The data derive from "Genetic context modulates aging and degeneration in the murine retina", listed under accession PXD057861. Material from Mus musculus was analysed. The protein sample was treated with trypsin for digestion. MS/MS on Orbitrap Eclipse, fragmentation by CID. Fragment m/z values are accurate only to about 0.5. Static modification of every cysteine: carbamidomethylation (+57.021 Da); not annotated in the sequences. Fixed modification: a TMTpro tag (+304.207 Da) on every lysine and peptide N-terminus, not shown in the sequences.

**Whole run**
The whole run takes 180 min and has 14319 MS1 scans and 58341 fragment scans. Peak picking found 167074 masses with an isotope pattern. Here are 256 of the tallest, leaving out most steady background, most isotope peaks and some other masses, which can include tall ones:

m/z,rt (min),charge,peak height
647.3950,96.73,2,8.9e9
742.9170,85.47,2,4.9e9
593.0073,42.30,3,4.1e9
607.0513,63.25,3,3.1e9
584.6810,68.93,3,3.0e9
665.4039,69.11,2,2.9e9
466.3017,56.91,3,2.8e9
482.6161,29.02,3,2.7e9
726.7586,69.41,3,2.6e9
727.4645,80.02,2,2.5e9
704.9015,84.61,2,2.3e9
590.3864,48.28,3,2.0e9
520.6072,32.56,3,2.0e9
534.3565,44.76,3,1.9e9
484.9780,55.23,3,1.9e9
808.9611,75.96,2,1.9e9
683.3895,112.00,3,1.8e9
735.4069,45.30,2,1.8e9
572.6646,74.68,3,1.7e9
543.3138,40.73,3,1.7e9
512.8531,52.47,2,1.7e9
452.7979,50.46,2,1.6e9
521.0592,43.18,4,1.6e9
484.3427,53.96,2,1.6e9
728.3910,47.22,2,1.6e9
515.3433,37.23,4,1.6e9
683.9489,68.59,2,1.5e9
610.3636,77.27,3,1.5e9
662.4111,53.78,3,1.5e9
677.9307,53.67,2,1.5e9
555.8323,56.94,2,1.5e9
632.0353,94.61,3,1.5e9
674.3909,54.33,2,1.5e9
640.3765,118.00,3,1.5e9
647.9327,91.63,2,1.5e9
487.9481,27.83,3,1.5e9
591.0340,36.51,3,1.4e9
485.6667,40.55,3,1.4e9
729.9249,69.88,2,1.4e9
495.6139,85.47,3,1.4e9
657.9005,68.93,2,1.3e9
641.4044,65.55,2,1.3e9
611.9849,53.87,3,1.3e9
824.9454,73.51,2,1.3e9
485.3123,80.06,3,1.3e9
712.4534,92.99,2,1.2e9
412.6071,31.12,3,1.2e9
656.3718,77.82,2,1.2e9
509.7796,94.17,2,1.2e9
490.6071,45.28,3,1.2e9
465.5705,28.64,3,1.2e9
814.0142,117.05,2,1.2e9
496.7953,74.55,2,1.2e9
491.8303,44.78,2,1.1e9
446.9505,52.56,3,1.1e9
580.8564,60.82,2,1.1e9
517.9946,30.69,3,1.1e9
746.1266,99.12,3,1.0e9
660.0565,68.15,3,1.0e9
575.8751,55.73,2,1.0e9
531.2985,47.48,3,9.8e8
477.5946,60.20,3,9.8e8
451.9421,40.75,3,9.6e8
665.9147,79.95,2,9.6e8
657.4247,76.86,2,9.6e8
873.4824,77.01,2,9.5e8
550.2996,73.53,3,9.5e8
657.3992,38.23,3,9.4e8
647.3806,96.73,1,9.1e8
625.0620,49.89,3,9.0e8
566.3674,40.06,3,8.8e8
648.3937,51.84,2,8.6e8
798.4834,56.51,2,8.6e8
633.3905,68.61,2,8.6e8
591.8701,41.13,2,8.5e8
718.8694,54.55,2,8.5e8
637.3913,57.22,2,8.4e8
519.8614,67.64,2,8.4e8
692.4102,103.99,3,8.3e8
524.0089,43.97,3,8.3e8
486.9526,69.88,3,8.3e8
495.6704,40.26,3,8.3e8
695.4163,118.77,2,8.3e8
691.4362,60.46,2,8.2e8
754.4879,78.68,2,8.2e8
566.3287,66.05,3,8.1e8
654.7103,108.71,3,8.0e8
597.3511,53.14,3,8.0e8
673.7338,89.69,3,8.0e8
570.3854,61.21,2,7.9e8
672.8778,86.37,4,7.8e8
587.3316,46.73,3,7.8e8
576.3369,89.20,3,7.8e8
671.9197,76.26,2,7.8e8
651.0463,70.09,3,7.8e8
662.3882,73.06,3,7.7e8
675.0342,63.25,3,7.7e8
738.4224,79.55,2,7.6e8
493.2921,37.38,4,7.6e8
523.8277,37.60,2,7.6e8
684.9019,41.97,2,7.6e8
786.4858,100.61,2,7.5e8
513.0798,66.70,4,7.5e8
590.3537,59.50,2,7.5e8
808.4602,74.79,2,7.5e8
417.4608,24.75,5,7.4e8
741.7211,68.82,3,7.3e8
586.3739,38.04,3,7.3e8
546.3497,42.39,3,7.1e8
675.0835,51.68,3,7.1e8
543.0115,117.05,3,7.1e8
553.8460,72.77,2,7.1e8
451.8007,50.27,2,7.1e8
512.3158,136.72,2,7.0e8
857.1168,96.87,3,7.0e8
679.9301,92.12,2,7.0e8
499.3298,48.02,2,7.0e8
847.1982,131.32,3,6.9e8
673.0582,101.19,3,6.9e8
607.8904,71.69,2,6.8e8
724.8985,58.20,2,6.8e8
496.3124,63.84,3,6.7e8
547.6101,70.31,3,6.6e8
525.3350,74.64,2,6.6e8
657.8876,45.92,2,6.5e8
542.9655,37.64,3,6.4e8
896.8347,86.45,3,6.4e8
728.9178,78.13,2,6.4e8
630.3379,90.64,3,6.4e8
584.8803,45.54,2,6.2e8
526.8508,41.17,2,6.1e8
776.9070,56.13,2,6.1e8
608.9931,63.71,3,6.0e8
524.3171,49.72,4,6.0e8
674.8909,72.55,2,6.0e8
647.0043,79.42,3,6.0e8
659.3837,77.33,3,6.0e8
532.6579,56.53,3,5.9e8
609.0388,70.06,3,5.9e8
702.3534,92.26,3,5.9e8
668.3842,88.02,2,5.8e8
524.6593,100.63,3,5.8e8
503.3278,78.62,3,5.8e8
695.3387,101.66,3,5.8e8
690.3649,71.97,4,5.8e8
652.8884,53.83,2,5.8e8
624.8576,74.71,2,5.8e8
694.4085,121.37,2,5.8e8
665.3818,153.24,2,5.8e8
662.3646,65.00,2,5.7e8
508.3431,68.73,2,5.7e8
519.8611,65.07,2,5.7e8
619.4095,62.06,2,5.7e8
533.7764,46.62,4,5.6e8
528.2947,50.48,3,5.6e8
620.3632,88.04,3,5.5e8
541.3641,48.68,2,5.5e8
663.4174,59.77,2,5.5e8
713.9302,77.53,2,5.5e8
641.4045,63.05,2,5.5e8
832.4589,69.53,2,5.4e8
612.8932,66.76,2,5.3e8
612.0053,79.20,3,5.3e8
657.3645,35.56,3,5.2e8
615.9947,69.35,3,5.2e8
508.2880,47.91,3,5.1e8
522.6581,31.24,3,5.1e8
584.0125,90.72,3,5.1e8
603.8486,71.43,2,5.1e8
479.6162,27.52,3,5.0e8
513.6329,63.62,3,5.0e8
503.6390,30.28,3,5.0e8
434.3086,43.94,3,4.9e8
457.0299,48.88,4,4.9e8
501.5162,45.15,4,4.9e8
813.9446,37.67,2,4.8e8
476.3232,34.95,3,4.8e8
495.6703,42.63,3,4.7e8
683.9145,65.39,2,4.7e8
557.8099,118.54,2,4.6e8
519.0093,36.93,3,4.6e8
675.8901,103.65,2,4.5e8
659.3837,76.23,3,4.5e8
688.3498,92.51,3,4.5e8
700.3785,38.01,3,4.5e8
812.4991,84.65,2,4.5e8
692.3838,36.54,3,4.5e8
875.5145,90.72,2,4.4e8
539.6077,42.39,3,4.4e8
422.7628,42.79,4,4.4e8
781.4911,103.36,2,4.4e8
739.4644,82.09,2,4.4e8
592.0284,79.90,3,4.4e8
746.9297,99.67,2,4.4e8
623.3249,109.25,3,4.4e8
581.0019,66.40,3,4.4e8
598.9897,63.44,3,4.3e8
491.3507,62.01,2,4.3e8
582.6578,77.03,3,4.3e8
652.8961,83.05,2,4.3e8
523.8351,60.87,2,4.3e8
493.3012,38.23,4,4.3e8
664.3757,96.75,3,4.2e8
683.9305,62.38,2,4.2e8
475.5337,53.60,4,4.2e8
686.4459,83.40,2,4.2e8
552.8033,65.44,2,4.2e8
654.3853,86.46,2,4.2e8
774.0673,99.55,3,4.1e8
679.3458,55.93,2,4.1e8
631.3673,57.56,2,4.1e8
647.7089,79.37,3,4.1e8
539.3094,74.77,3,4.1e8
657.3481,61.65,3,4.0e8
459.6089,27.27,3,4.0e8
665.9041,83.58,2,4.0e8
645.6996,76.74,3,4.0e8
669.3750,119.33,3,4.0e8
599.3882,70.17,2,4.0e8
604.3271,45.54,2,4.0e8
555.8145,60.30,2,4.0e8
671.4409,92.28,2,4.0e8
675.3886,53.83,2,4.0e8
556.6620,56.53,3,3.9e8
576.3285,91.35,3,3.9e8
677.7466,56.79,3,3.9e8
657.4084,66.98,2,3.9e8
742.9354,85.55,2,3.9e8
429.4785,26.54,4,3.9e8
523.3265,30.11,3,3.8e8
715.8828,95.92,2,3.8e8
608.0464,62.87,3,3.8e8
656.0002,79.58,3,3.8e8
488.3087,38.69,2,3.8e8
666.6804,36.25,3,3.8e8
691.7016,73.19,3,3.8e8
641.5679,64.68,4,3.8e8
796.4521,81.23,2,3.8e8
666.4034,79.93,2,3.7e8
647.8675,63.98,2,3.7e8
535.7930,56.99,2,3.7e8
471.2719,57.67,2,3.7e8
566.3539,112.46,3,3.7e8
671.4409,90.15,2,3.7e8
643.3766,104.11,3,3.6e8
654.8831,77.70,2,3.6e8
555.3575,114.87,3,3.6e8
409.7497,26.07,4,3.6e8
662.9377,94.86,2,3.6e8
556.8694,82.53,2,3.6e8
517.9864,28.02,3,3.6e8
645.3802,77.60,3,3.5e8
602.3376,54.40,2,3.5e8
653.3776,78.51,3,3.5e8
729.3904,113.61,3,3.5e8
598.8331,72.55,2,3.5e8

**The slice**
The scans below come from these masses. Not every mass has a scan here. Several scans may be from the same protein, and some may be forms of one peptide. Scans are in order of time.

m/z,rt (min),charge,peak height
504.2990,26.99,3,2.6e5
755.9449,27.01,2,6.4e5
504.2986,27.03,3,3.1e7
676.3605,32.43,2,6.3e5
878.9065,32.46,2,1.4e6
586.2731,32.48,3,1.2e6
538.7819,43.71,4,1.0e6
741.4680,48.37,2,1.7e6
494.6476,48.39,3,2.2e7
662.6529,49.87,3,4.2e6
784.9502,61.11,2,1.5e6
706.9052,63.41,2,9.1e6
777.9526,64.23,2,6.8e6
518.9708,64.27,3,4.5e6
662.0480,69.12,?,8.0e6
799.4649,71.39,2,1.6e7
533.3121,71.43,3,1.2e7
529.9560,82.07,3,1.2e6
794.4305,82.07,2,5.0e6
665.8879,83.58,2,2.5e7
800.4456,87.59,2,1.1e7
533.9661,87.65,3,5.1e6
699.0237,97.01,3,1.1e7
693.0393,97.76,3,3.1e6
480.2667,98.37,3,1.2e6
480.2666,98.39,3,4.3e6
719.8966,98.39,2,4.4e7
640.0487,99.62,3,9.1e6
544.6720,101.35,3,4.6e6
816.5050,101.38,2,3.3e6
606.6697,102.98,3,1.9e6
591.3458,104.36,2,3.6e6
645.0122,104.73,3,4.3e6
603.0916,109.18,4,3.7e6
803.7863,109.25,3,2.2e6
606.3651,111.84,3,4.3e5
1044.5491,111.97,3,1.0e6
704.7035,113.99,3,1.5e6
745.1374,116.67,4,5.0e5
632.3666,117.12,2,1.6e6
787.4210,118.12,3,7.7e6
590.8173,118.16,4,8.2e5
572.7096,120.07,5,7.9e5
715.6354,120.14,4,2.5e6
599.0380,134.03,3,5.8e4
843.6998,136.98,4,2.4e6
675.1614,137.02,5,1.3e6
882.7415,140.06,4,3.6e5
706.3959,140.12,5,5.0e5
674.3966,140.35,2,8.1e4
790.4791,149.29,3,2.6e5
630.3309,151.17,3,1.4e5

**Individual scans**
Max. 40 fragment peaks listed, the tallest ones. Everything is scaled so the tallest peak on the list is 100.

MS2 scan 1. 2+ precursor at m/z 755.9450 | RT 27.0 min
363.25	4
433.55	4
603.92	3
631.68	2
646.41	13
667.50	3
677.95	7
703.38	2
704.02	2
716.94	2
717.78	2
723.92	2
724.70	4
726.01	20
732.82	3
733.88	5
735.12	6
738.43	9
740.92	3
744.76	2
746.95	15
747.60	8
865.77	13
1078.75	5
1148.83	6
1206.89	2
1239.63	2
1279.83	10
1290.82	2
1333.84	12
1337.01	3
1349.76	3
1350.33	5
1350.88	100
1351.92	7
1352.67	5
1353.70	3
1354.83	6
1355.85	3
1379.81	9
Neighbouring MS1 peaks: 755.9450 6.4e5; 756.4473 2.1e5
First choice: QKPGETSR
Assignment confidence: 90%
Source protein: Activated RNA polymerase II transcriptional coactivator p15 (Sub1, P11031)
Interpreted peaks: y3 363.25 | y6 646.41 | prec-H2O++ 746.95 | b2 865.77 | y7 1078.75 | b5 1148.83 | b7 1337.01

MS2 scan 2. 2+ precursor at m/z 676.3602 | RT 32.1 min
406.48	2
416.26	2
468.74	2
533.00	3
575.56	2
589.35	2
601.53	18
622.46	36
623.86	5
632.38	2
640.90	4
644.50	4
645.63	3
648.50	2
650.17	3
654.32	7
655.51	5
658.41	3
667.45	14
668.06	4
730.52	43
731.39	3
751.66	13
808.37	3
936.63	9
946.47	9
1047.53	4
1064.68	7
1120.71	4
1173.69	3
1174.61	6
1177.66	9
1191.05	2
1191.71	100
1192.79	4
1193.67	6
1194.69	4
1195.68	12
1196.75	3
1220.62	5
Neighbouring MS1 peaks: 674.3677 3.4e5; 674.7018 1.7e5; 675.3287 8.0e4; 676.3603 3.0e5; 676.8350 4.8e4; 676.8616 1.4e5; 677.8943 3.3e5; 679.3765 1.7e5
First choice: TTDEGQQLR
Assignment confidence: 99%
Source protein: Translation initiation factor eIF2B subunit epsilon (Eif2b5, Q8CHW4)
Interpreted peaks: b1 406.48 | y3 416.26 | y5 601.53 | b3 622.46 | prec-H2O++ 667.45 | y6 730.52 | y6 iso1 731.39 | b4 751.66 | b6 936.63 | y8 946.47 | b7-NH3 1047.53 | b7 1064.68 | b8 1177.66

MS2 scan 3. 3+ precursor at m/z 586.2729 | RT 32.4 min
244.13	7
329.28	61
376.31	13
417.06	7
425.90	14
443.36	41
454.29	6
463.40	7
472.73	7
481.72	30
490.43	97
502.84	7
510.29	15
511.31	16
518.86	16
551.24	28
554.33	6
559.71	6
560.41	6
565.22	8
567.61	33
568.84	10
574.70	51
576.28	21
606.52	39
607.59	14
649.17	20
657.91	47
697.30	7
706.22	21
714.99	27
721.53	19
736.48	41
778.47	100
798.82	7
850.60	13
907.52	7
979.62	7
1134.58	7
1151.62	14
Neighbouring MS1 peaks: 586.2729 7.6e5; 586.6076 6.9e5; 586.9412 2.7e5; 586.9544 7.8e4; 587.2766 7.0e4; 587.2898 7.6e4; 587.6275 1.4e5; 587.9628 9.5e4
First choice: ASGSENEGDYNPGR
Assignment confidence: 99%
Source protein: DNA topoisomerase 2-beta (Top2b, Q64511)
Interpreted peaks: y3 329.28 | b1 376.31 | b6++ 425.90 | y4 443.36 | y8++ 454.29 | b2 463.40 | b7++ 490.43 | y9++ 511.31 | b8++ 518.86 | b9-H2O++ 567.61 | y5 606.52 | y5 iso1 607.59 | b10-H2O++ 649.17 | b10++ 657.91 | b11++ 714.99 | y6 721.53 | b5 736.48 | y7 778.47 | b6 850.60 | y8 907.52 | b7 979.62 | b9-NH3 1134.58 | b9 1151.62

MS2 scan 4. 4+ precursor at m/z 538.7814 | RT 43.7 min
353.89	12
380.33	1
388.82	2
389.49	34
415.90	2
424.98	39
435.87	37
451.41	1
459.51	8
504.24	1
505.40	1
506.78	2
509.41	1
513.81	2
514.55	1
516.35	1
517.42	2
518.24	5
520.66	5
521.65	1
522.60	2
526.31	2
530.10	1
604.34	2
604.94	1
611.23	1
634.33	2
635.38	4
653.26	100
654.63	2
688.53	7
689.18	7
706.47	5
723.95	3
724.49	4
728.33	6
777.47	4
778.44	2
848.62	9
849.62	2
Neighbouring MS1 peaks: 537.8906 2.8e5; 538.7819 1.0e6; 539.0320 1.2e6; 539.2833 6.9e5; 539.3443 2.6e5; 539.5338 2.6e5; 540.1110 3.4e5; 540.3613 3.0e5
First choice: TGGDAAAPGAAGTQAELPHR
Assignment confidence: 90%
Source protein: Protein ERGIC-53 (Lman1, Q9D0F3)
Interpreted peaks: b5++ 353.89 | b6++ 389.49 | b7++ 424.98 | y13+++ 435.87 | y14+++ 459.51 | y16+++ 506.78 | b4 635.38 | y13++ 653.26 | b5 706.47 | y15++ 723.95 | b6 777.47 | b6 iso1 778.44 | b7 848.62 | b7 iso1 849.62

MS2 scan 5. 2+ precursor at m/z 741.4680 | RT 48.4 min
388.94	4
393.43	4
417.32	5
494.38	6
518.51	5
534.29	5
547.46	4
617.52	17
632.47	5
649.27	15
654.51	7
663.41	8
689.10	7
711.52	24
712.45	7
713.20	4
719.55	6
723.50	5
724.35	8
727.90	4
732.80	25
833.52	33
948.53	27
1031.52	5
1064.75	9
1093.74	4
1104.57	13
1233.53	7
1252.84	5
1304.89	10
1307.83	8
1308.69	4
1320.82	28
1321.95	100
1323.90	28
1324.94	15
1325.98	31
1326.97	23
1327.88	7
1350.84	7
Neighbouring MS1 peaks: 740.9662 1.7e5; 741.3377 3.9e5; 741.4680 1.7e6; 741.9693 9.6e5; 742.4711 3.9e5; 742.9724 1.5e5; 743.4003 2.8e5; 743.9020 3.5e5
First choice: LKNEITR
Assignment confidence: 90%
Source protein: Cullin-associated NEDD8-dissociated protein 1 (Cand1, Q6ZQ38)
Interpreted peaks: y5 632.47 | prec-H2O++ 732.80 | b2-NH3 833.52 | y6 1064.75 | b4 1093.74 | b6 1307.83 | b6 iso1 1308.69

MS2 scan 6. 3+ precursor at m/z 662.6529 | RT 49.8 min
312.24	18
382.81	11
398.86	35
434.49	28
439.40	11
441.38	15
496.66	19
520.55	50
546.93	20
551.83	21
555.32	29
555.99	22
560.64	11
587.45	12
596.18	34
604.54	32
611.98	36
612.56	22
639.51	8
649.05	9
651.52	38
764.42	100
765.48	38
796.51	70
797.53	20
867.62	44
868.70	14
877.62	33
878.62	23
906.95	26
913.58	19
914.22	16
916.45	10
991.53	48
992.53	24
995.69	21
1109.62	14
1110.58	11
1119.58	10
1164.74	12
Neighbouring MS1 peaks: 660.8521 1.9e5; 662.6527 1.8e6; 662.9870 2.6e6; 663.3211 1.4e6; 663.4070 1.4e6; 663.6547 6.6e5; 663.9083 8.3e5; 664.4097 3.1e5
First choice: SQFEAQNICYEHR
Assignment confidence: 99%
Source protein: a variant or close relative of Isocitrate dehydrogenase [NADP] cytoplasmic (Idh1, O88844)
Interpreted peaks: y2 312.24 | y5++ 382.81 | y6++ 439.40 | y3 441.38 | y7++ 496.66 | b2 520.55 | b7++ 555.32 | y8++ 560.64 | y9++ 596.18 | y4 604.54 | b8++ 611.98 | a3 639.51 | y5 764.42 | y5 iso1 765.48 | b4 796.51 | b4 iso1 797.53 | b5 867.62 | b5 iso1 868.70 | y6 877.62 | y6 iso1 878.62 | y7 991.53 | y7 iso1 992.53 | b6 995.69 | b7 1109.62 | b7 iso1 1110.58 | y8 1119.58

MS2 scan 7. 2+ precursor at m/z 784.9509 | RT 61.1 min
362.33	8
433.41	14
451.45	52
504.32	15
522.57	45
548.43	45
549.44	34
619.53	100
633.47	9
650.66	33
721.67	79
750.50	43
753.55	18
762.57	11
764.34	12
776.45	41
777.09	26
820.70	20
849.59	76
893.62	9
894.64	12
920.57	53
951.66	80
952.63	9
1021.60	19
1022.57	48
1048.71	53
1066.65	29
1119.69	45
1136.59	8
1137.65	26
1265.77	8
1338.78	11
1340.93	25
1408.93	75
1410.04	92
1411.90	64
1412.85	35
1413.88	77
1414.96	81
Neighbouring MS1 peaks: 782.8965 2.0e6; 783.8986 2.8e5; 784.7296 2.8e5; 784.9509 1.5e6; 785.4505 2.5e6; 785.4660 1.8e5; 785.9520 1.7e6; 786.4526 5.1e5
First choice: ENMTLQPK
Assignment confidence: 45%
Source protein: DNA topoisomerase 2-beta (Top2b, Q64511), if the peptide is right
Interpreted peaks: y1-H2O 433.41 | y1 451.45 | y2 or b2 548.43 | b4-H2O 762.57 | b5 893.62 | y6 or b6 1021.60

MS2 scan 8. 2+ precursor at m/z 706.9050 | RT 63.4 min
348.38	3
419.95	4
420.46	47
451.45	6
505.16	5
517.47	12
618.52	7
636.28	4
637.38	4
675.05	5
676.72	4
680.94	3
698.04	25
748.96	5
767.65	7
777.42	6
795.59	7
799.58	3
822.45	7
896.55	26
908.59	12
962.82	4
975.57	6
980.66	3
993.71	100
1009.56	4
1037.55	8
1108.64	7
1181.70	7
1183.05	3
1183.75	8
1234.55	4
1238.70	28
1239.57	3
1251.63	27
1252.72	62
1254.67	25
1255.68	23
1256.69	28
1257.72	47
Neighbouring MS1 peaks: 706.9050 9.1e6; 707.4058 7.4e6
First choice: DPTGTWK
Assignment confidence: 99%
Source protein: Cone-rod homeobox protein (Crx, O54751)
Interpreted peaks: b1 420.46 | y1 451.45 | b2 517.47 | b3 618.52 | prec-H2O++ 698.04 | y4 795.59 | y5 896.55 | y6-H2O 975.57 | y6 993.71

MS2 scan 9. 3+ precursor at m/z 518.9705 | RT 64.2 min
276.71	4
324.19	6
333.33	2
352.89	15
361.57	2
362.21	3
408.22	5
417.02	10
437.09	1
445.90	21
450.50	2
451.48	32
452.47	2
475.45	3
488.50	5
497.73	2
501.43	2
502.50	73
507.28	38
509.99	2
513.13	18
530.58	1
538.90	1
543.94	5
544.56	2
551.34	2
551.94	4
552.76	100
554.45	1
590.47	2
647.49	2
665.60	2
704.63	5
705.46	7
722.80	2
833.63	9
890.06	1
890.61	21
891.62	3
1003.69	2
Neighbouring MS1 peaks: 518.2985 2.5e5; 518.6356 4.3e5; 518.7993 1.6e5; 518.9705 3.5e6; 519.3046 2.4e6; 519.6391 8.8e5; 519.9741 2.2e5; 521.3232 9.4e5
First choice: GLDDQGLTK
Assignment confidence: 99%
Source protein: Polypyrimidine tract-binding protein 2 (Ptbp2, Q91Z31)
Interpreted peaks: y4-H2O++ 352.89 | y5-H2O++ 417.02 | b6++ 445.90 | y1 451.48 | y1 iso1 452.47 | b2 475.45 | b7++ 502.50 | prec-H2O+++ 513.13 | b8-H2O++ 543.94 | b8++ 552.76 | b3 590.47 | y3-H2O 647.49 | y3 665.60 | y4-H2O 704.63 | b4 705.46 | b5 or y5-NH3 833.63 | b6 890.61 | b6 iso1 891.62 | b7 1003.69

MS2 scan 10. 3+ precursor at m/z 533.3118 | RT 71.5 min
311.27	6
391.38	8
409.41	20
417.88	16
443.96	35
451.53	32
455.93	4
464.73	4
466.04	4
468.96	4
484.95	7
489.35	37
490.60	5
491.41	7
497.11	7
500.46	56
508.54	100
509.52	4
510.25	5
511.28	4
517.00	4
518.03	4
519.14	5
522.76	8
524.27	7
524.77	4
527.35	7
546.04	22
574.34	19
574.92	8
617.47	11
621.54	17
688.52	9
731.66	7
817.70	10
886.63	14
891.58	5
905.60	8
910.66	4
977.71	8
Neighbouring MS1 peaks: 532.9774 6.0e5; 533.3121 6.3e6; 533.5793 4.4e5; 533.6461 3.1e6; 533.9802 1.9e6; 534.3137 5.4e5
First choice: NVVAECLGK
Assignment confidence: 99%
Source protein: Cullin-associated NEDD8-dissociated protein 1 (Cand1, Q6ZQ38)
Interpreted peaks: b5++ 409.41 | y1 451.53 | y5++ 455.93 | b6++ 489.35 | b2-H2O 500.46 | y2 508.54 | y2 iso1 509.52 | b7++ 546.04 | b8++ 574.34 | b3 617.47 | y3 621.54 | b4 688.52 | b5 817.70 | y5 910.66 | b6 977.71

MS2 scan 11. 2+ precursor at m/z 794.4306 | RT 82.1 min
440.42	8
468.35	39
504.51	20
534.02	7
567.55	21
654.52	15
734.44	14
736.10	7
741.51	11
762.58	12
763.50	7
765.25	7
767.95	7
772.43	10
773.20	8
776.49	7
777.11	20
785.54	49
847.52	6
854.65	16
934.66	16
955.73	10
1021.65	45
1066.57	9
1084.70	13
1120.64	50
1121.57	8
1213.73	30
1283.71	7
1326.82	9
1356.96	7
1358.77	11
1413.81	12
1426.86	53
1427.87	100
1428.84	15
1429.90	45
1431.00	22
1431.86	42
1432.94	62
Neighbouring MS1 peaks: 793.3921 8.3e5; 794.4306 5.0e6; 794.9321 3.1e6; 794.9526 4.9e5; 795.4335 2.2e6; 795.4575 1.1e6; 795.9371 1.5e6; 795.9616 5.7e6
First choice: YVSSLTEEISR
Assignment confidence: 99%
Source protein: Protein ERGIC-53 (Lman1, Q9D0F3)
Interpreted peaks: a1 440.42 | b1 468.35 | y4 504.51 | b2 567.55 | b3 654.52 | y6 734.44 | b4 741.51 | prec-H2O++ 785.54 | y7 847.52 | b5 854.65 | y8 934.66 | b6 955.73 | y9 1021.65 | b7 1084.70 | y10 1120.64 | y10 iso1 1121.57 | b8 1213.73 | b9 1326.82 | b10 1413.81

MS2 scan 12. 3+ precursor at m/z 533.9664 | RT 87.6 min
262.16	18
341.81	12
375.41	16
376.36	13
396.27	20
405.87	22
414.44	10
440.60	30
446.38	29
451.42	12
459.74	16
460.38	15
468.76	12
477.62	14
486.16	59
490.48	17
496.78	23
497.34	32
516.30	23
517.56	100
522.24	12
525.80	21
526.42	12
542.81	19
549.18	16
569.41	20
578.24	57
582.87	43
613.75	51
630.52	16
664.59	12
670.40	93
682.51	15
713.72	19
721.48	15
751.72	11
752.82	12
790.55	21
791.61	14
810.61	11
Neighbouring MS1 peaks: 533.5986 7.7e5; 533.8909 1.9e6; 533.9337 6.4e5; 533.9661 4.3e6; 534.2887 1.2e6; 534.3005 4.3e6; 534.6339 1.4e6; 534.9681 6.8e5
First choice: TYIQCIAAISR
Assignment confidence: 99%
Source protein: Cullin-associated NEDD8-dissociated protein 1 (Cand1, Q6ZQ38)
Interpreted peaks: y2 262.16 | y3 375.41 | y4 446.38 | b5++ 486.16 | y9++ 516.30 | y5 517.56 | b2 569.41 | b7++ 578.24 | b8++ 613.75 | y6 630.52 | b3 682.51 | b10++ 713.72 | y7 790.55 | y7 iso1 791.61 | b4 810.61

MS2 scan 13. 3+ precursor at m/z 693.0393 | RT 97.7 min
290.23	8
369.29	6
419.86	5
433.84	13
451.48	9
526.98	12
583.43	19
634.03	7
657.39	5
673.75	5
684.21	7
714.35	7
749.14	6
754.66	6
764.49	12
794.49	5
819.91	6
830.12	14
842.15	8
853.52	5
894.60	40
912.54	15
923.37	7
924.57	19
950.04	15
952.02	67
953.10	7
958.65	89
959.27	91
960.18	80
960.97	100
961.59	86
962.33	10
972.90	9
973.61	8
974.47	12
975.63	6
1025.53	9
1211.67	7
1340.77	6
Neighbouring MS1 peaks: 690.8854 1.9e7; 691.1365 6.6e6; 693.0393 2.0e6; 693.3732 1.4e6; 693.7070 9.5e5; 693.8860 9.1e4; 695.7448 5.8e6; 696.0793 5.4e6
First choice: KEWLTNFMEDR
Assignment confidence: 99%
Source protein: DNA topoisomerase 2-beta (Top2b, Q64511) (or a close relative)
Interpreted peaks: y2 290.23 | b1++ 369.29 | b2++ 433.84 | b3++ 526.98 | b4++ 583.43 | b5++ 634.03 | b7++ 764.49 | y6-NH3 794.49 | b8++ 830.12 | b9++ 894.60 | y7 912.54 | b10++ 952.02 | y8 1025.53 | y9 1211.67 | y10 1340.77

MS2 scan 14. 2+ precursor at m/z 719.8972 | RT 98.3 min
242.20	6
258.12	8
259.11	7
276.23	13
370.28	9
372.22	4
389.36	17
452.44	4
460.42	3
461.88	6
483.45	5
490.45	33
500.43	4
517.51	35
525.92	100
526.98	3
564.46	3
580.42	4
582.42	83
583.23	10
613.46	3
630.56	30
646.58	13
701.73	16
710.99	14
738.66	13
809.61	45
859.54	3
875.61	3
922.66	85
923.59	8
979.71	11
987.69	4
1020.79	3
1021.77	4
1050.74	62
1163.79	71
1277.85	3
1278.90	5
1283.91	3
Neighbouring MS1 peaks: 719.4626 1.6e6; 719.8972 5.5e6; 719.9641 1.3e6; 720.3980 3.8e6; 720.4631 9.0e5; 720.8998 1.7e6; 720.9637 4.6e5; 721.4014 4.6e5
First choice: FQSAAIGALQE
Assignment confidence: 99%
Source protein: Histone H3.3 (H3-3a, P84244) (or a close relative)
Interpreted peaks: y2 276.23 | y3 389.36 | b1 452.44 | y4 460.42 | y5-NH3 500.43 | y5 517.51 | b2 580.42 | y6-NH3 613.46 | y6 630.56 | y7 701.73 | prec-H2O++ 710.99 | b4 738.66 | b5 809.61 | y9 859.54 | b6 922.66 | b6 iso1 923.59 | b7 979.71 | y10 987.69 | b8 1050.74 | b9 1163.79

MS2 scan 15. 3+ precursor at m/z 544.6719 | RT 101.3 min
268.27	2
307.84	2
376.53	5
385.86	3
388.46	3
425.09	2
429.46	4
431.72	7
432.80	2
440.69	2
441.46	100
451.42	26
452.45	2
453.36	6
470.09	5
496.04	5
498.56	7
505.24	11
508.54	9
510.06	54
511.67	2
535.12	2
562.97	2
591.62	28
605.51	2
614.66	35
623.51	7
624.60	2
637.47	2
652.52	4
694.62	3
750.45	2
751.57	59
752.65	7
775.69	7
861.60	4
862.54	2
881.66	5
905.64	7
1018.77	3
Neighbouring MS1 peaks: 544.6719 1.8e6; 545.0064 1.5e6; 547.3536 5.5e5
First choice: VTFVPGLYK
Assignment confidence: 99%
Source protein: DNA topoisomerase 2-beta (Top2b, Q64511) (or a close relative)
Interpreted peaks: y2++ 307.84 | b5++ 425.09 | y5++ 441.46 | y1 451.42 | y1 iso1 452.45 | b6++ 453.36 | b2 505.24 | b7++ 510.06 | b8++ 591.62 | y2 or y8++ 614.66 | b3 652.52 | b4 751.57 | b4 iso1 752.65 | y5 881.66 | b6 905.64 | b7 1018.77

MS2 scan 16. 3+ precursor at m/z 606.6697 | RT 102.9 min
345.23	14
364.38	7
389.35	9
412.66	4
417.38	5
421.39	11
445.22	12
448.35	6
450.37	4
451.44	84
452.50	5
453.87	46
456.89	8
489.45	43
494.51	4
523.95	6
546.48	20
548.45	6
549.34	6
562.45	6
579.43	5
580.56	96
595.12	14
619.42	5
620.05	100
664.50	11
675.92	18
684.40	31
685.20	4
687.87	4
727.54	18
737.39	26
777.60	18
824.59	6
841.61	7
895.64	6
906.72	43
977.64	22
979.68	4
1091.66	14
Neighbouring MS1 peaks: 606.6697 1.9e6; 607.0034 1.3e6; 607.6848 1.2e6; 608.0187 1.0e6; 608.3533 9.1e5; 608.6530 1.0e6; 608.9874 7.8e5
First choice: MIDLEANFEK
Assignment confidence: 99%
Source protein: V-type proton ATPase 116 kDa subunit a 1 (Atp6v0a1, Q9Z1G4)
Interpreted peaks: y3++ 364.38 | b4++ 389.35 | y4++ 421.39 | y1 451.44 | y1 iso1 452.50 | b5++ 453.87 | y5++ 456.89 | b6++ 489.45 | b7++ 546.48 | y2-H2O 562.45 | y2 580.56 | b8++ 620.05 | b3 664.50 | b9++ 684.40 | y3 727.54 | b4 777.60 | y4-NH3 824.59 | y4 841.61 | y5-NH3 895.64 | b5 906.72 | b6 977.64 | b7 1091.66

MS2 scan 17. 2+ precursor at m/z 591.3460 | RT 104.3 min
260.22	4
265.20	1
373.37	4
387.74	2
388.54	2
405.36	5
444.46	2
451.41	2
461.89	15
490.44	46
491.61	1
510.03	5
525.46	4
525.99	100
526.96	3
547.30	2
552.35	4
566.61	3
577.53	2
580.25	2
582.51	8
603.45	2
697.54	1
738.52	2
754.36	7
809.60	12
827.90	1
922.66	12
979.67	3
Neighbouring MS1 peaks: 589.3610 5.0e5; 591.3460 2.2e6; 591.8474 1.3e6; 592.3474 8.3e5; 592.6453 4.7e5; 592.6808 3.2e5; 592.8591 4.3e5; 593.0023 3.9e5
Compared with scan 14, the neutral mass is about 257.10 Da lighter. Shared peaks include scan 14's b4, b5, b6 and b7. Moved by the same mass: scan 14's y5 to 260.22 (y3 here), y6 to 373.37 (y4 here).
First choice: FQSAAIGAL
Assignment confidence: 99%
Source protein: Histone H3.3 (H3-3a, P84244) (or a close relative)
Interpreted peaks: y3 260.22 | y4 373.37 | a2 552.35 | prec-H2O++ 582.51 | b4 738.52 | b5 809.60 | b6 922.66 | b7 979.67

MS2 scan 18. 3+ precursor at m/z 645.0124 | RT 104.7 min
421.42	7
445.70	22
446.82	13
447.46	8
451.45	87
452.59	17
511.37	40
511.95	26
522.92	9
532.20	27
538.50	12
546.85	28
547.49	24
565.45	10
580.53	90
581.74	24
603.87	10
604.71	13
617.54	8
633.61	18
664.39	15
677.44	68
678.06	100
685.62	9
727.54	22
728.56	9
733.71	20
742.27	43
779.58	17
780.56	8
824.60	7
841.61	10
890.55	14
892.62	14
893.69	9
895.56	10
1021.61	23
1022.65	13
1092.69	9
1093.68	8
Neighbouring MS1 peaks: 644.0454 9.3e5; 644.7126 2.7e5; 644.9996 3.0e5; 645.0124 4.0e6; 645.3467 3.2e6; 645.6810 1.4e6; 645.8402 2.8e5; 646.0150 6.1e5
Against scan 16, this peptide measures about 115.03 Da heavier. The peaks in common include scan 16's y1, y2, y3, y4 and y4++. Moved by the same mass, divided by the ion's charge: that scan's b3 to 779.58 (b4 here), b4 to 892.62 (b5 here), b5 to 1021.61 (b6 here), b5++ to 511.37 (b6++ here), b6 to 1092.69 (b7 here).
First choice: DMIDLEANFEK
Assignment confidence: 99%
Source protein: V-type proton ATPase 116 kDa subunit a 1 (Atp6v0a1, Q9Z1G4)
Interpreted peaks: y4++ 421.42 | y1 451.45 | y1 iso1 452.59 | b6++ 511.37 | b7++ 546.85 | y2 580.53 | b8++ 603.87 | b3 664.39 | b9++ 677.44 | y3 727.54 | y3 iso1 728.56 | b10++ 742.27 | b4 779.58 | b4 iso1 780.56 | y4-NH3 824.60 | y4 841.61 | b5 892.62 | b5 iso1 893.69 | y5-NH3 895.56 | b6 1021.61 | b6 iso1 1022.65 | b7 1092.69

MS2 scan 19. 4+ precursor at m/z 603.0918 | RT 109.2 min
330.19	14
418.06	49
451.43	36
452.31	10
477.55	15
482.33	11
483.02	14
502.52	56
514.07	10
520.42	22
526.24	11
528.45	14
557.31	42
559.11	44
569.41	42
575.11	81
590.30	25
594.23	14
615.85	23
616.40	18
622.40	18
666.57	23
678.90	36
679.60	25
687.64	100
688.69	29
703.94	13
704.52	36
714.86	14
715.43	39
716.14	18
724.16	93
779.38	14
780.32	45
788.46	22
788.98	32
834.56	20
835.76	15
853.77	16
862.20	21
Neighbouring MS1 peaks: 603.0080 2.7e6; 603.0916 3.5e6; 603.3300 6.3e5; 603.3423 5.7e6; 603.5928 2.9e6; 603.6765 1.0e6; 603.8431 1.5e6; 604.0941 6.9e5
First choice: LVGLFEDTNLCAIHAK
Assignment confidence: 99%
Source protein: Histone H3.3 (H3-3a, P84244) (or a close relative)
Interpreted peaks: y1 451.43 | y1 iso1 452.31 | y6++ 502.52 | y11+++ 526.24 | y7++ 559.11 | y12+++ 575.11 | b8++ 590.30 | y8++ 615.85 | y9++ 666.57 | b4 687.64 | b4 iso1 688.69 | b10++ 703.94 | y10++ 724.16 | y11++ 788.46 | b5 834.56 | y12++ 862.20

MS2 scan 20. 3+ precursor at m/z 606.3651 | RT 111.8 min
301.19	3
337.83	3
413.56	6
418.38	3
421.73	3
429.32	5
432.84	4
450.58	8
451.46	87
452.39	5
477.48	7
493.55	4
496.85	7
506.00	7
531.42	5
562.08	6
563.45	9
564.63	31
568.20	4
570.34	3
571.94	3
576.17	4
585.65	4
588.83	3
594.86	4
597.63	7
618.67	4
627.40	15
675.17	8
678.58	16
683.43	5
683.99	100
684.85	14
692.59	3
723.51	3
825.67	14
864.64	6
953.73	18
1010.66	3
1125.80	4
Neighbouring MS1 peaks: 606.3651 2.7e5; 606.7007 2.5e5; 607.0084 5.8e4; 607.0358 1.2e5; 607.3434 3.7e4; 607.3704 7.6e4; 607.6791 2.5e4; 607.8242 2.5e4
First choice: IIFFQGDQLK
Assignment confidence: 99%
Source protein: V-type proton ATPase 116 kDa subunit a 1 (Atp6v0a1, Q9Z1G4)
Interpreted peaks: b1 418.38 | y5++ 432.84 | y1 451.46 | y1 iso1 452.39 | b5++ 477.48 | b6++ 506.00 | b2 531.42 | b7++ 563.45 | y2 564.63 | b8++ 627.40 | b9-H2O++ 675.17 | b3 678.58 | b9++ 683.99 | y3 692.59 | b4 825.67 | y5 864.64 | b5 953.73 | b6 1010.66 | b7 1125.80

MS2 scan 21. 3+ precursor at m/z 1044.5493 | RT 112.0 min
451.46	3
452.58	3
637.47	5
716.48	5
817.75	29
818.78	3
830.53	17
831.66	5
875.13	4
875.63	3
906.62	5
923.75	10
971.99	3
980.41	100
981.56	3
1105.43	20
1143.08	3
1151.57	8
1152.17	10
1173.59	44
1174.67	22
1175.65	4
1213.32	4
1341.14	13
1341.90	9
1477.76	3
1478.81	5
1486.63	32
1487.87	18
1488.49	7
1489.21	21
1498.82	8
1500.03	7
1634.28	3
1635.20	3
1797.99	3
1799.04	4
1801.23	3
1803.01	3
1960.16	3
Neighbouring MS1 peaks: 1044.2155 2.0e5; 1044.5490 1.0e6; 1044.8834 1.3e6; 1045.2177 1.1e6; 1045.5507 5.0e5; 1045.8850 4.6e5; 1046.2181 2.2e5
First choice: FTYNPMDPLDYKDQSAWK
Assignment confidence: 99%
Source protein: Cone-rod homeobox protein (Crx, O54751)
Interpreted peaks: y1 451.46 | y2 637.47 | b3 716.48 | y8++ 817.75 | b4 830.53 | y9++ 875.13 | y5-NH3 906.62 | y5 923.75 | y11++ 980.41 | b13++ 1105.43 | y14++ 1151.57 | b7 1173.59 | b7 iso1 1174.67 | b17++ or y17++ 1341.14 | b10 1498.82

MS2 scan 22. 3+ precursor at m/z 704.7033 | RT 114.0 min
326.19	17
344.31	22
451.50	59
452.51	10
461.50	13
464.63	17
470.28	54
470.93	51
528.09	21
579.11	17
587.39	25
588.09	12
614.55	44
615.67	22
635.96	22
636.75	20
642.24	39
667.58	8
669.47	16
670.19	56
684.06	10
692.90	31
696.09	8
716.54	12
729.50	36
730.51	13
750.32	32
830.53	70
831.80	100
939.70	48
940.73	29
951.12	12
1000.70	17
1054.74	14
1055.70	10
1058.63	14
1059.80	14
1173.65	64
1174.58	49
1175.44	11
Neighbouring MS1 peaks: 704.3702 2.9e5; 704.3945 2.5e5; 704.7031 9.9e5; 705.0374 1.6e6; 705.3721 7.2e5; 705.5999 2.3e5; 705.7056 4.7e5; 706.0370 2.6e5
Relative to scan 21, this peptide measures about 1019.54 Da lighter. Shared peaks include that scan's b3, b4, b7 and y1. Moved by the same mass, divided by the ion's charge: scan 21's y14++ to 642.24 (y8++ here).
First choice: FTYNPMDPLDYK
Assignment confidence: 99%
Source protein: Cone-rod homeobox protein (Crx, O54751)
Interpreted peaks: y1 451.50 | y1 iso1 452.51 | y6++ 528.09 | b7++ 587.39 | y2 614.55 | y2 iso1 615.67 | b8++ 635.96 | y8++ 642.24 | b3 716.54 | y3 729.50 | y3 iso1 730.51 | b10++ 750.32 | b4 830.53 | b11++ 831.80 | y5 939.70 | y5 iso1 940.73 | y6 1054.74 | y6 iso1 1055.70 | b6 1058.63 | b7 1173.65 | b7 iso1 1174.58

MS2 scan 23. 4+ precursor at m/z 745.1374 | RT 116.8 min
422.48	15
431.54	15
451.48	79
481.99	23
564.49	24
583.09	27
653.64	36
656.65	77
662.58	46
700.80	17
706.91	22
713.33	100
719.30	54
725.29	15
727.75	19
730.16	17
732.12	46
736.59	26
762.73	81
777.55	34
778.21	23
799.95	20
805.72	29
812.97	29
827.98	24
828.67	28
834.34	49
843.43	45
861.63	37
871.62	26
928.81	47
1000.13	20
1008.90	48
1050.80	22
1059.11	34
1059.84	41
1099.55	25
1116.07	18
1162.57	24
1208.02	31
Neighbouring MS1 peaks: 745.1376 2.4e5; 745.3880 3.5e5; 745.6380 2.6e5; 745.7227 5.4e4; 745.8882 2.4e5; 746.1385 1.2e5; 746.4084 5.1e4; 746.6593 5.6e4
First choice: LQTTLTCNSMVLFDHMGCLK
Assignment confidence: 99%
Source protein: DNA topoisomerase 2-beta (Top2b, Q64511)
Interpreted peaks: y1 451.48 | b6++ 481.99 | y2 564.49 | y7++ 583.09 | b10++ 727.75 | y10++ 762.73 | b11++ 777.55 | y11++ 827.98 | b12++ 834.34 | b5 861.63 | y12++ 871.62 | y13++ 928.81 | y14++ 1008.90 | y15++ 1059.11 | b18++ 1208.02

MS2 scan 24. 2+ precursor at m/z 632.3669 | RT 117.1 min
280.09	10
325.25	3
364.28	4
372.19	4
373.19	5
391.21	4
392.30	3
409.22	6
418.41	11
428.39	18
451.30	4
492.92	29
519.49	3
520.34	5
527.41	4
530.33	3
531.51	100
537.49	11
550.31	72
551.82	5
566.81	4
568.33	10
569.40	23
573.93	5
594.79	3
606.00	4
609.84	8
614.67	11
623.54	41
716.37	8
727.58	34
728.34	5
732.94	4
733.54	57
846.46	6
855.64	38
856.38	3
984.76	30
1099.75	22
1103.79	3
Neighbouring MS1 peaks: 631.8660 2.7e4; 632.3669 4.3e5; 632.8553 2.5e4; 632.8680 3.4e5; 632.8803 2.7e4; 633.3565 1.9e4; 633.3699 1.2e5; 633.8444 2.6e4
First choice: LLPVQENF
Assignment confidence: 99%
Source protein: Calretinin (Calb2, Q08331) (or a close relative)
Interpreted peaks: y2 280.09 | y3-H2O 391.21 | y3 409.22 | b1 418.41 | y4-NH3 520.34 | b2 531.51 | y4 537.49 | prec-H2O++ 623.54 | y6-NH3 716.37 | b4 727.58 | y6 733.54 | y7 846.46 | b5 855.64 | b6 984.76

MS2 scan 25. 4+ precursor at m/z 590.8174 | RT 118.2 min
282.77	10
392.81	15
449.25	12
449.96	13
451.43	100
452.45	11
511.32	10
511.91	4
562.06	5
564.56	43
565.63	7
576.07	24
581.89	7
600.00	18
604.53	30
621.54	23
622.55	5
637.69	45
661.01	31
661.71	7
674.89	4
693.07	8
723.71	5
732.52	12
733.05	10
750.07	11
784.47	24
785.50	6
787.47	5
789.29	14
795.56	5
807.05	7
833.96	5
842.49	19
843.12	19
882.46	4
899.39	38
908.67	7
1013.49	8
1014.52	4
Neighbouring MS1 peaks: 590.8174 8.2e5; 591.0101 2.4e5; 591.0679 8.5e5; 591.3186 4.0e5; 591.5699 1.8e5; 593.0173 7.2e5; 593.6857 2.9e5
First choice: DGSGYIDENELDALLK
Assignment confidence: 90%
Source protein: Calretinin (Calb2, Q08331)
Interpreted peaks: y2++ or b3++ 282.77 | b5++ 392.81 | y1 451.43 | y1 iso1 452.45 | y2 564.56 | y2 iso1 565.63 | b4 621.54 | b4 iso1 622.55 | y9++ 674.89 | b10++ 693.07 | y10-H2O++ 723.71 | y10++ 732.52 | b5 784.47 | b5 iso1 785.50 | y11++ 789.29 | b12++ 807.05 | b13++ 842.49 | y13++ or b14++ 899.39

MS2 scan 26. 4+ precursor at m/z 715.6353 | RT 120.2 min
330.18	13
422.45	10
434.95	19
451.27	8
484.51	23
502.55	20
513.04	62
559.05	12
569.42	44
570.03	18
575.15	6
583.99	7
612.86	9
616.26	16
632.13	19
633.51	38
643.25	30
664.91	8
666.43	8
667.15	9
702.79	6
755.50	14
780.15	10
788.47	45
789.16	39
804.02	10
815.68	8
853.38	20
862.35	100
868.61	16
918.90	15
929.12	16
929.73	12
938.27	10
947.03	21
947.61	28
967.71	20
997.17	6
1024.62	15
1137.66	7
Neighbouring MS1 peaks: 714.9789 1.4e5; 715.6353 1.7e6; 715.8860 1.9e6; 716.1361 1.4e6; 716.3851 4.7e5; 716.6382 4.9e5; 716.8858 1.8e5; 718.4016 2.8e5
Compared with scan 19, the neutral mass is about 450.17 Da heavier. Recurring here: scan 19's y1, y6++, y7++, y8++, y9++, y11++, y12++ and y12+++. Shifted by that mass, divided by the ion's charge: that scan's b4 to 1137.66 (b8 here), b8++ to 815.68 (b12++ here), b10++ to 929.12 (b14++ here).
First choice: SEAYLVGLFEDTNLCAIHAK
Assignment confidence: 99%
Source protein: Histone H3.3 (H3-3a, P84244) (or a close relative)
Interpreted peaks: y5++ 422.45 | b5++ 434.95 | y1 451.27 | b6++ 484.51 | y6++ 502.55 | b7++ 513.04 | y7++ 559.05 | b8++ or y12-H2O+++ 569.42 | y12+++ 575.15 | y13+++ 612.86 | y8++ 616.26 | y14+++ 632.13 | y15+++ 664.91 | y9++ 666.43 | y16+++ 702.79 | b4 755.50 | y11++ 788.47 | b12++ 815.68 | y12++ 862.35 | b5 868.61 | y13++ 918.90 | b14++ 929.12 | y14-H2O++ 938.27 | y14++ 947.03 | b6 967.71 | b7 1024.62 | b8 1137.66

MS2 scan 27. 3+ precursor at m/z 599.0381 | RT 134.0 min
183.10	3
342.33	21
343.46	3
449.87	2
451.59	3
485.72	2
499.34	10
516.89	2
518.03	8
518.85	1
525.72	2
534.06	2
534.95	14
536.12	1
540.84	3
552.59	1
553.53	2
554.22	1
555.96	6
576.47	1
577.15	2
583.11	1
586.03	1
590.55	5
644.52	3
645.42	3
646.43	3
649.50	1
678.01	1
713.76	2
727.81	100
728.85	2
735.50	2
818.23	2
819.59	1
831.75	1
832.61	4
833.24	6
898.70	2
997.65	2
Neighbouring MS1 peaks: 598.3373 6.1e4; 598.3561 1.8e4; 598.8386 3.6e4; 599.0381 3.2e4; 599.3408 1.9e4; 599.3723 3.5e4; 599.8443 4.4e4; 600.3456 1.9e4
First choice: IDLRPVLGEGVPIL
Assignment confidence: 99%
Source protein: Cullin-associated NEDD8-dissociated protein 1 (Cand1, Q6ZQ38)
Interpreted peaks: y3 342.33 | b3 646.43 | b11++ 727.81 | b13++ 832.61

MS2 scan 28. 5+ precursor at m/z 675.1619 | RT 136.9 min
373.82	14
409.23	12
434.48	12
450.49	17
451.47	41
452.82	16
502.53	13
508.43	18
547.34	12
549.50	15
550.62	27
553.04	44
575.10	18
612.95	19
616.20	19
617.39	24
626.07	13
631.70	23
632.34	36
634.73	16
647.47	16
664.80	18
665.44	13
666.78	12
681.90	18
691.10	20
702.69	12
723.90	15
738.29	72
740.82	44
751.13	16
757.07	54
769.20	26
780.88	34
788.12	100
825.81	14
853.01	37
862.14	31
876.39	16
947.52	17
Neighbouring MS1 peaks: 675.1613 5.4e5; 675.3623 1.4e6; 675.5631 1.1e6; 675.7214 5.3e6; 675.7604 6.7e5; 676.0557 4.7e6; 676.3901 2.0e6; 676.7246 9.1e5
Relative to scan 26, this peptide measures about 512.26 Da heavier. Shared peaks include that scan's y1, y6++, y12++, y13+++ and y16+++. Shifted by that mass, divided by the ion's charge: scan 26's b7++ to 769.20 (b12++ here).
First choice: ALQEASEAYLVGLFEDTNLCAIHAK
Assignment confidence: 99%
Source protein: Histone H3.3 (H3-3a, P84244) (or a close relative)
Interpreted peaks: y1 451.47 | y6++ 502.53 | y13+++ 612.95 | b3 617.39 | y16+++ 702.69 | y10++ 723.90 | y17+++ 757.07 | b12++ 769.20 | y12++ 862.14 | y21+++ or a6 876.39

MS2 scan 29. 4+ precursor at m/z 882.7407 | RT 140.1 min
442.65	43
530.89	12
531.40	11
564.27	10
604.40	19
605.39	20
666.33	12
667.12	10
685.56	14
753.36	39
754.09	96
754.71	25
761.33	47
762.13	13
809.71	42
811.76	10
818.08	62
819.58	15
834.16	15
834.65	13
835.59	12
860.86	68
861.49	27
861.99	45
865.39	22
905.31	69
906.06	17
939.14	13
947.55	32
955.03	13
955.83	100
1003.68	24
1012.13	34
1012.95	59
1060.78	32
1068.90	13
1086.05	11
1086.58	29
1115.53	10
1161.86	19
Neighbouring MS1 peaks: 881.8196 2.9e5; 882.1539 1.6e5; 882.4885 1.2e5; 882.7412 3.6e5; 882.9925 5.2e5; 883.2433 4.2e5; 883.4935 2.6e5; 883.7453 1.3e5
First choice: VYVPALIFGQLLTSSNYDDDEKK
Assignment confidence: 99%
Source protein: DNA topoisomerase 2-beta (Top2b, Q64511)
Interpreted peaks: y2++ 442.65 | b3 666.33 | b11++ 753.36 | y8++ 818.08 | b5 834.65 | b13++ 860.86 | y9++ or y17+++ 861.49 | y10++ 905.31 | b6 or b15++ 947.55 | y11++ 955.83 | y12++ 1012.13 | y3 1012.95 | b7 1060.78 | y13++ 1068.90 | b17++ 1086.58

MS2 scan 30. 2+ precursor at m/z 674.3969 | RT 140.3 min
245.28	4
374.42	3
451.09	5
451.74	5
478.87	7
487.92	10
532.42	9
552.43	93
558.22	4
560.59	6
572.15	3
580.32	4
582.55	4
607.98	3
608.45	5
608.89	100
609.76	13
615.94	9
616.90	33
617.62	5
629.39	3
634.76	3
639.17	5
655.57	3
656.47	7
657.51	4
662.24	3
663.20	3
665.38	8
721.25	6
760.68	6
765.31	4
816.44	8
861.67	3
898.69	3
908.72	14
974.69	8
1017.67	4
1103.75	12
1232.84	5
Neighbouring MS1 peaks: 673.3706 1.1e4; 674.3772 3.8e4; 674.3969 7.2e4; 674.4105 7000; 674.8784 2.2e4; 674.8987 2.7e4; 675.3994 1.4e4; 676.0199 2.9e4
First choice: NIPMTLELL
Assignment confidence: 90%
Source protein: Transcription elongation factor A protein 1 (Tcea1, P10711)
Interpreted peaks: y2 245.28 | y3 374.42 | b2 532.42 | b3 629.39 | b4 760.68 | y7 816.44 | b5 861.67 | b6 974.69 | b7 1103.75

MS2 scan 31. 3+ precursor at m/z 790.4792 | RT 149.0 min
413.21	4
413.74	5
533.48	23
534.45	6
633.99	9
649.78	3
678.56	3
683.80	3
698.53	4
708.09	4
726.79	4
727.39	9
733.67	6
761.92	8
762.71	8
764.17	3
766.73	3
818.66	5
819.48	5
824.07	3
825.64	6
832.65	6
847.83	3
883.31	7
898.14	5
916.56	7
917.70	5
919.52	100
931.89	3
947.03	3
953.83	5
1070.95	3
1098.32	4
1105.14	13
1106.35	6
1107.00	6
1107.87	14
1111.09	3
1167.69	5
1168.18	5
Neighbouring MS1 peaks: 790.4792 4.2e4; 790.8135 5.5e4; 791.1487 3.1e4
First choice: IDLRPVLGEGVPILASFLR
Assignment confidence: 90%
Source protein: Cullin-associated NEDD8-dissociated protein 1 (Cand1, Q6ZQ38)
Interpreted peaks: b2 533.48 | b2 iso1 534.45 | y7 819.48 | b13++ 832.65 | y8 916.56 | y8 iso1 917.70 | y17++ 919.52 | b18++ 1098.32

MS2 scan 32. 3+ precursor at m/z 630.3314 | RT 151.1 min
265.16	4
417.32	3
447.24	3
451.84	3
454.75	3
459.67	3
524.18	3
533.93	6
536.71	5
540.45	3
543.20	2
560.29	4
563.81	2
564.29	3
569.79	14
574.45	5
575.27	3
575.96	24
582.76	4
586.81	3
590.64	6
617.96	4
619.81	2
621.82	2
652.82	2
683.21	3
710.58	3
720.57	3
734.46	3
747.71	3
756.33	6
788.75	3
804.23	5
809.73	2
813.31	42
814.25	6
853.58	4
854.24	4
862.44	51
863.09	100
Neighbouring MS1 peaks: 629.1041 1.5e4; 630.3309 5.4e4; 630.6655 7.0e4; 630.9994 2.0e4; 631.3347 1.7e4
First choice: LSDQCTGLQGFLVF
Assignment confidence: 60%
Source protein: Tubulin alpha-4A chain (Tuba4a, P68368), if the peptide is right
Interpreted peaks: y2 265.16 | b12++ 813.31 | b13++ 862.44

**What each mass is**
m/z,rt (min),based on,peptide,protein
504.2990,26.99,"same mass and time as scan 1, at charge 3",QKPGETSR,Sub1
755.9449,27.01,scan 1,QKPGETSR,Sub1
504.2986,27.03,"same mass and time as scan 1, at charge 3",QKPGETSR,Sub1
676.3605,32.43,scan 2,TTDEGQQLR,Eif2b5
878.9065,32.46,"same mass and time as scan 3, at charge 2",ASGSENEGDYNPGR,Top2b
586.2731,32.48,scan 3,ASGSENEGDYNPGR,Top2b
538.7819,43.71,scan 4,TGGDAAAPGAAGTQAELPHR,Lman1
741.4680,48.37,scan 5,LKNEITR,Cand1
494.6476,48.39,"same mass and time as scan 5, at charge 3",LKNEITR,Cand1
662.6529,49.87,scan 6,SQFEAQNICYEHR,a variant or close relative of Idh1
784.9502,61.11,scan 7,ENMTLQPK (only a guess),"Top2b, if the peptide is right"
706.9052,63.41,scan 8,DPTGTWK,Crx
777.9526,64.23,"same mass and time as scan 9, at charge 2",GLDDQGLTK,Ptbp2
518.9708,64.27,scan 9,GLDDQGLTK,Ptbp2
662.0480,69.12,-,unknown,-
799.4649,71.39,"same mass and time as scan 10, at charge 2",NVVAECLGK,Cand1
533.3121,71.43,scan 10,NVVAECLGK,Cand1
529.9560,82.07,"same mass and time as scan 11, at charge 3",YVSSLTEEISR,Lman1
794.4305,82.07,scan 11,YVSSLTEEISR,Lman1
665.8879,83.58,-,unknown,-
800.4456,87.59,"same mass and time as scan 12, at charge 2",TYIQCIAAISR,Cand1
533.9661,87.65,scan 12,TYIQCIAAISR,Cand1
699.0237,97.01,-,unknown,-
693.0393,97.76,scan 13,KEWLTNFMEDR,Top2b (or a close relative)
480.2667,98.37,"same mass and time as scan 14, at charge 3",FQSAAIGALQE,H3-3a (or a close relative)
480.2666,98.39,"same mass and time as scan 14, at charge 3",FQSAAIGALQE,H3-3a (or a close relative)
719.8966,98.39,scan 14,FQSAAIGALQE,H3-3a (or a close relative)
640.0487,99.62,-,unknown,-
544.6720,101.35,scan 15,VTFVPGLYK,Top2b (or a close relative)
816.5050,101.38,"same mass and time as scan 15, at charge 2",VTFVPGLYK,Top2b (or a close relative)
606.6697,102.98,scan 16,MIDLEANFEK,Atp6v0a1
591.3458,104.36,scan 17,FQSAAIGAL,H3-3a (or a close relative)
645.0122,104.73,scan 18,DMIDLEANFEK,Atp6v0a1
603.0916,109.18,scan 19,LVGLFEDTNLCAIHAK,H3-3a (or a close relative)
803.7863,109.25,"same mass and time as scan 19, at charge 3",LVGLFEDTNLCAIHAK,H3-3a (or a close relative)
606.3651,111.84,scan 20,IIFFQGDQLK,Atp6v0a1
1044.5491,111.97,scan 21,FTYNPMDPLDYKDQSAWK,Crx
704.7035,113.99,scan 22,FTYNPMDPLDYK,Crx
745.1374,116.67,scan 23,LQTTLTCNSMVLFDHMGCLK,Top2b
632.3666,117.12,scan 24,LLPVQENF,Calb2 (or a close relative)
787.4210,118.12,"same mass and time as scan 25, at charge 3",DGSGYIDENELDALLK,Calb2
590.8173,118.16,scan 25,DGSGYIDENELDALLK,Calb2
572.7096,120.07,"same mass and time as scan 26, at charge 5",SEAYLVGLFEDTNLCAIHAK,H3-3a (or a close relative)
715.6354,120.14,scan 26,SEAYLVGLFEDTNLCAIHAK,H3-3a (or a close relative)
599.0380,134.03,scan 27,IDLRPVLGEGVPIL,Cand1
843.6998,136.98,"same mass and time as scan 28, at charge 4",ALQEASEAYLVGLFEDTNLCAIHAK,H3-3a (or a close relative)
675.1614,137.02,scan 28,ALQEASEAYLVGLFEDTNLCAIHAK,H3-3a (or a close relative)
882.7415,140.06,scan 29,VYVPALIFGQLLTSSNYDDDEKK,Top2b
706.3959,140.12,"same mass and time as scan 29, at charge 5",VYVPALIFGQLLTSSNYDDDEKK,Top2b
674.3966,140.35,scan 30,NIPMTLELL,Tcea1
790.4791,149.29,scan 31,IDLRPVLGEGVPILASFLR,Cand1
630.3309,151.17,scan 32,LSDQCTGLQGFLVF (uncertain),"Tuba4a, if the peptide is right"

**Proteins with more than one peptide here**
- Scans 3, 13, 15, 23 and 29: 5 peptides of DNA topoisomerase 2-beta (Top2b, Q64511). These scans cover residues 84-92, 144-166, 671-681, 1000-1019 and 1536-1549 of its 1612 residues. 2 of the peptides could also come from a close relative. Scan 7 may belong here too.
- Scans 4 and 11: 2 peptides of Protein ERGIC-53 (Lman1, Q9D0F3). These scans cover residues 33-52 and 370-380 of its 517 residues.
- Scans 5, 10, 12, 27 and 31: 5 peptides of Cullin-associated NEDD8-dissociated protein 1 (Cand1, Q6ZQ38). These scans cover residues 233-243, 619-625, 642-660 and 949-957 of its 1230 residues.
- Scans 8, 21 and 22: 3 peptides of Cone-rod homeobox protein (Crx, O54751). These scans cover residues 271-295 of its 299 residues.
- Scans 14, 17, 19, 26 and 28: 5 peptides of Histone H3.3 (H3-3a, P84244). These scans cover residues 85-116 of its 136 residues. Each could also come from a close relative.
- Scans 16, 18 and 20: 3 peptides of V-type proton ATPase 116 kDa subunit a 1 (Atp6v0a1, Q9Z1G4). These scans cover residues 93-103 and 228-237 of its 839 residues.
- Scans 24 and 25: 2 peptides of Calretinin (Calb2, Q08331). These scans cover residues 179-186 and 210-225 of its 271 residues. 1 of the peptides could also come from a close relative.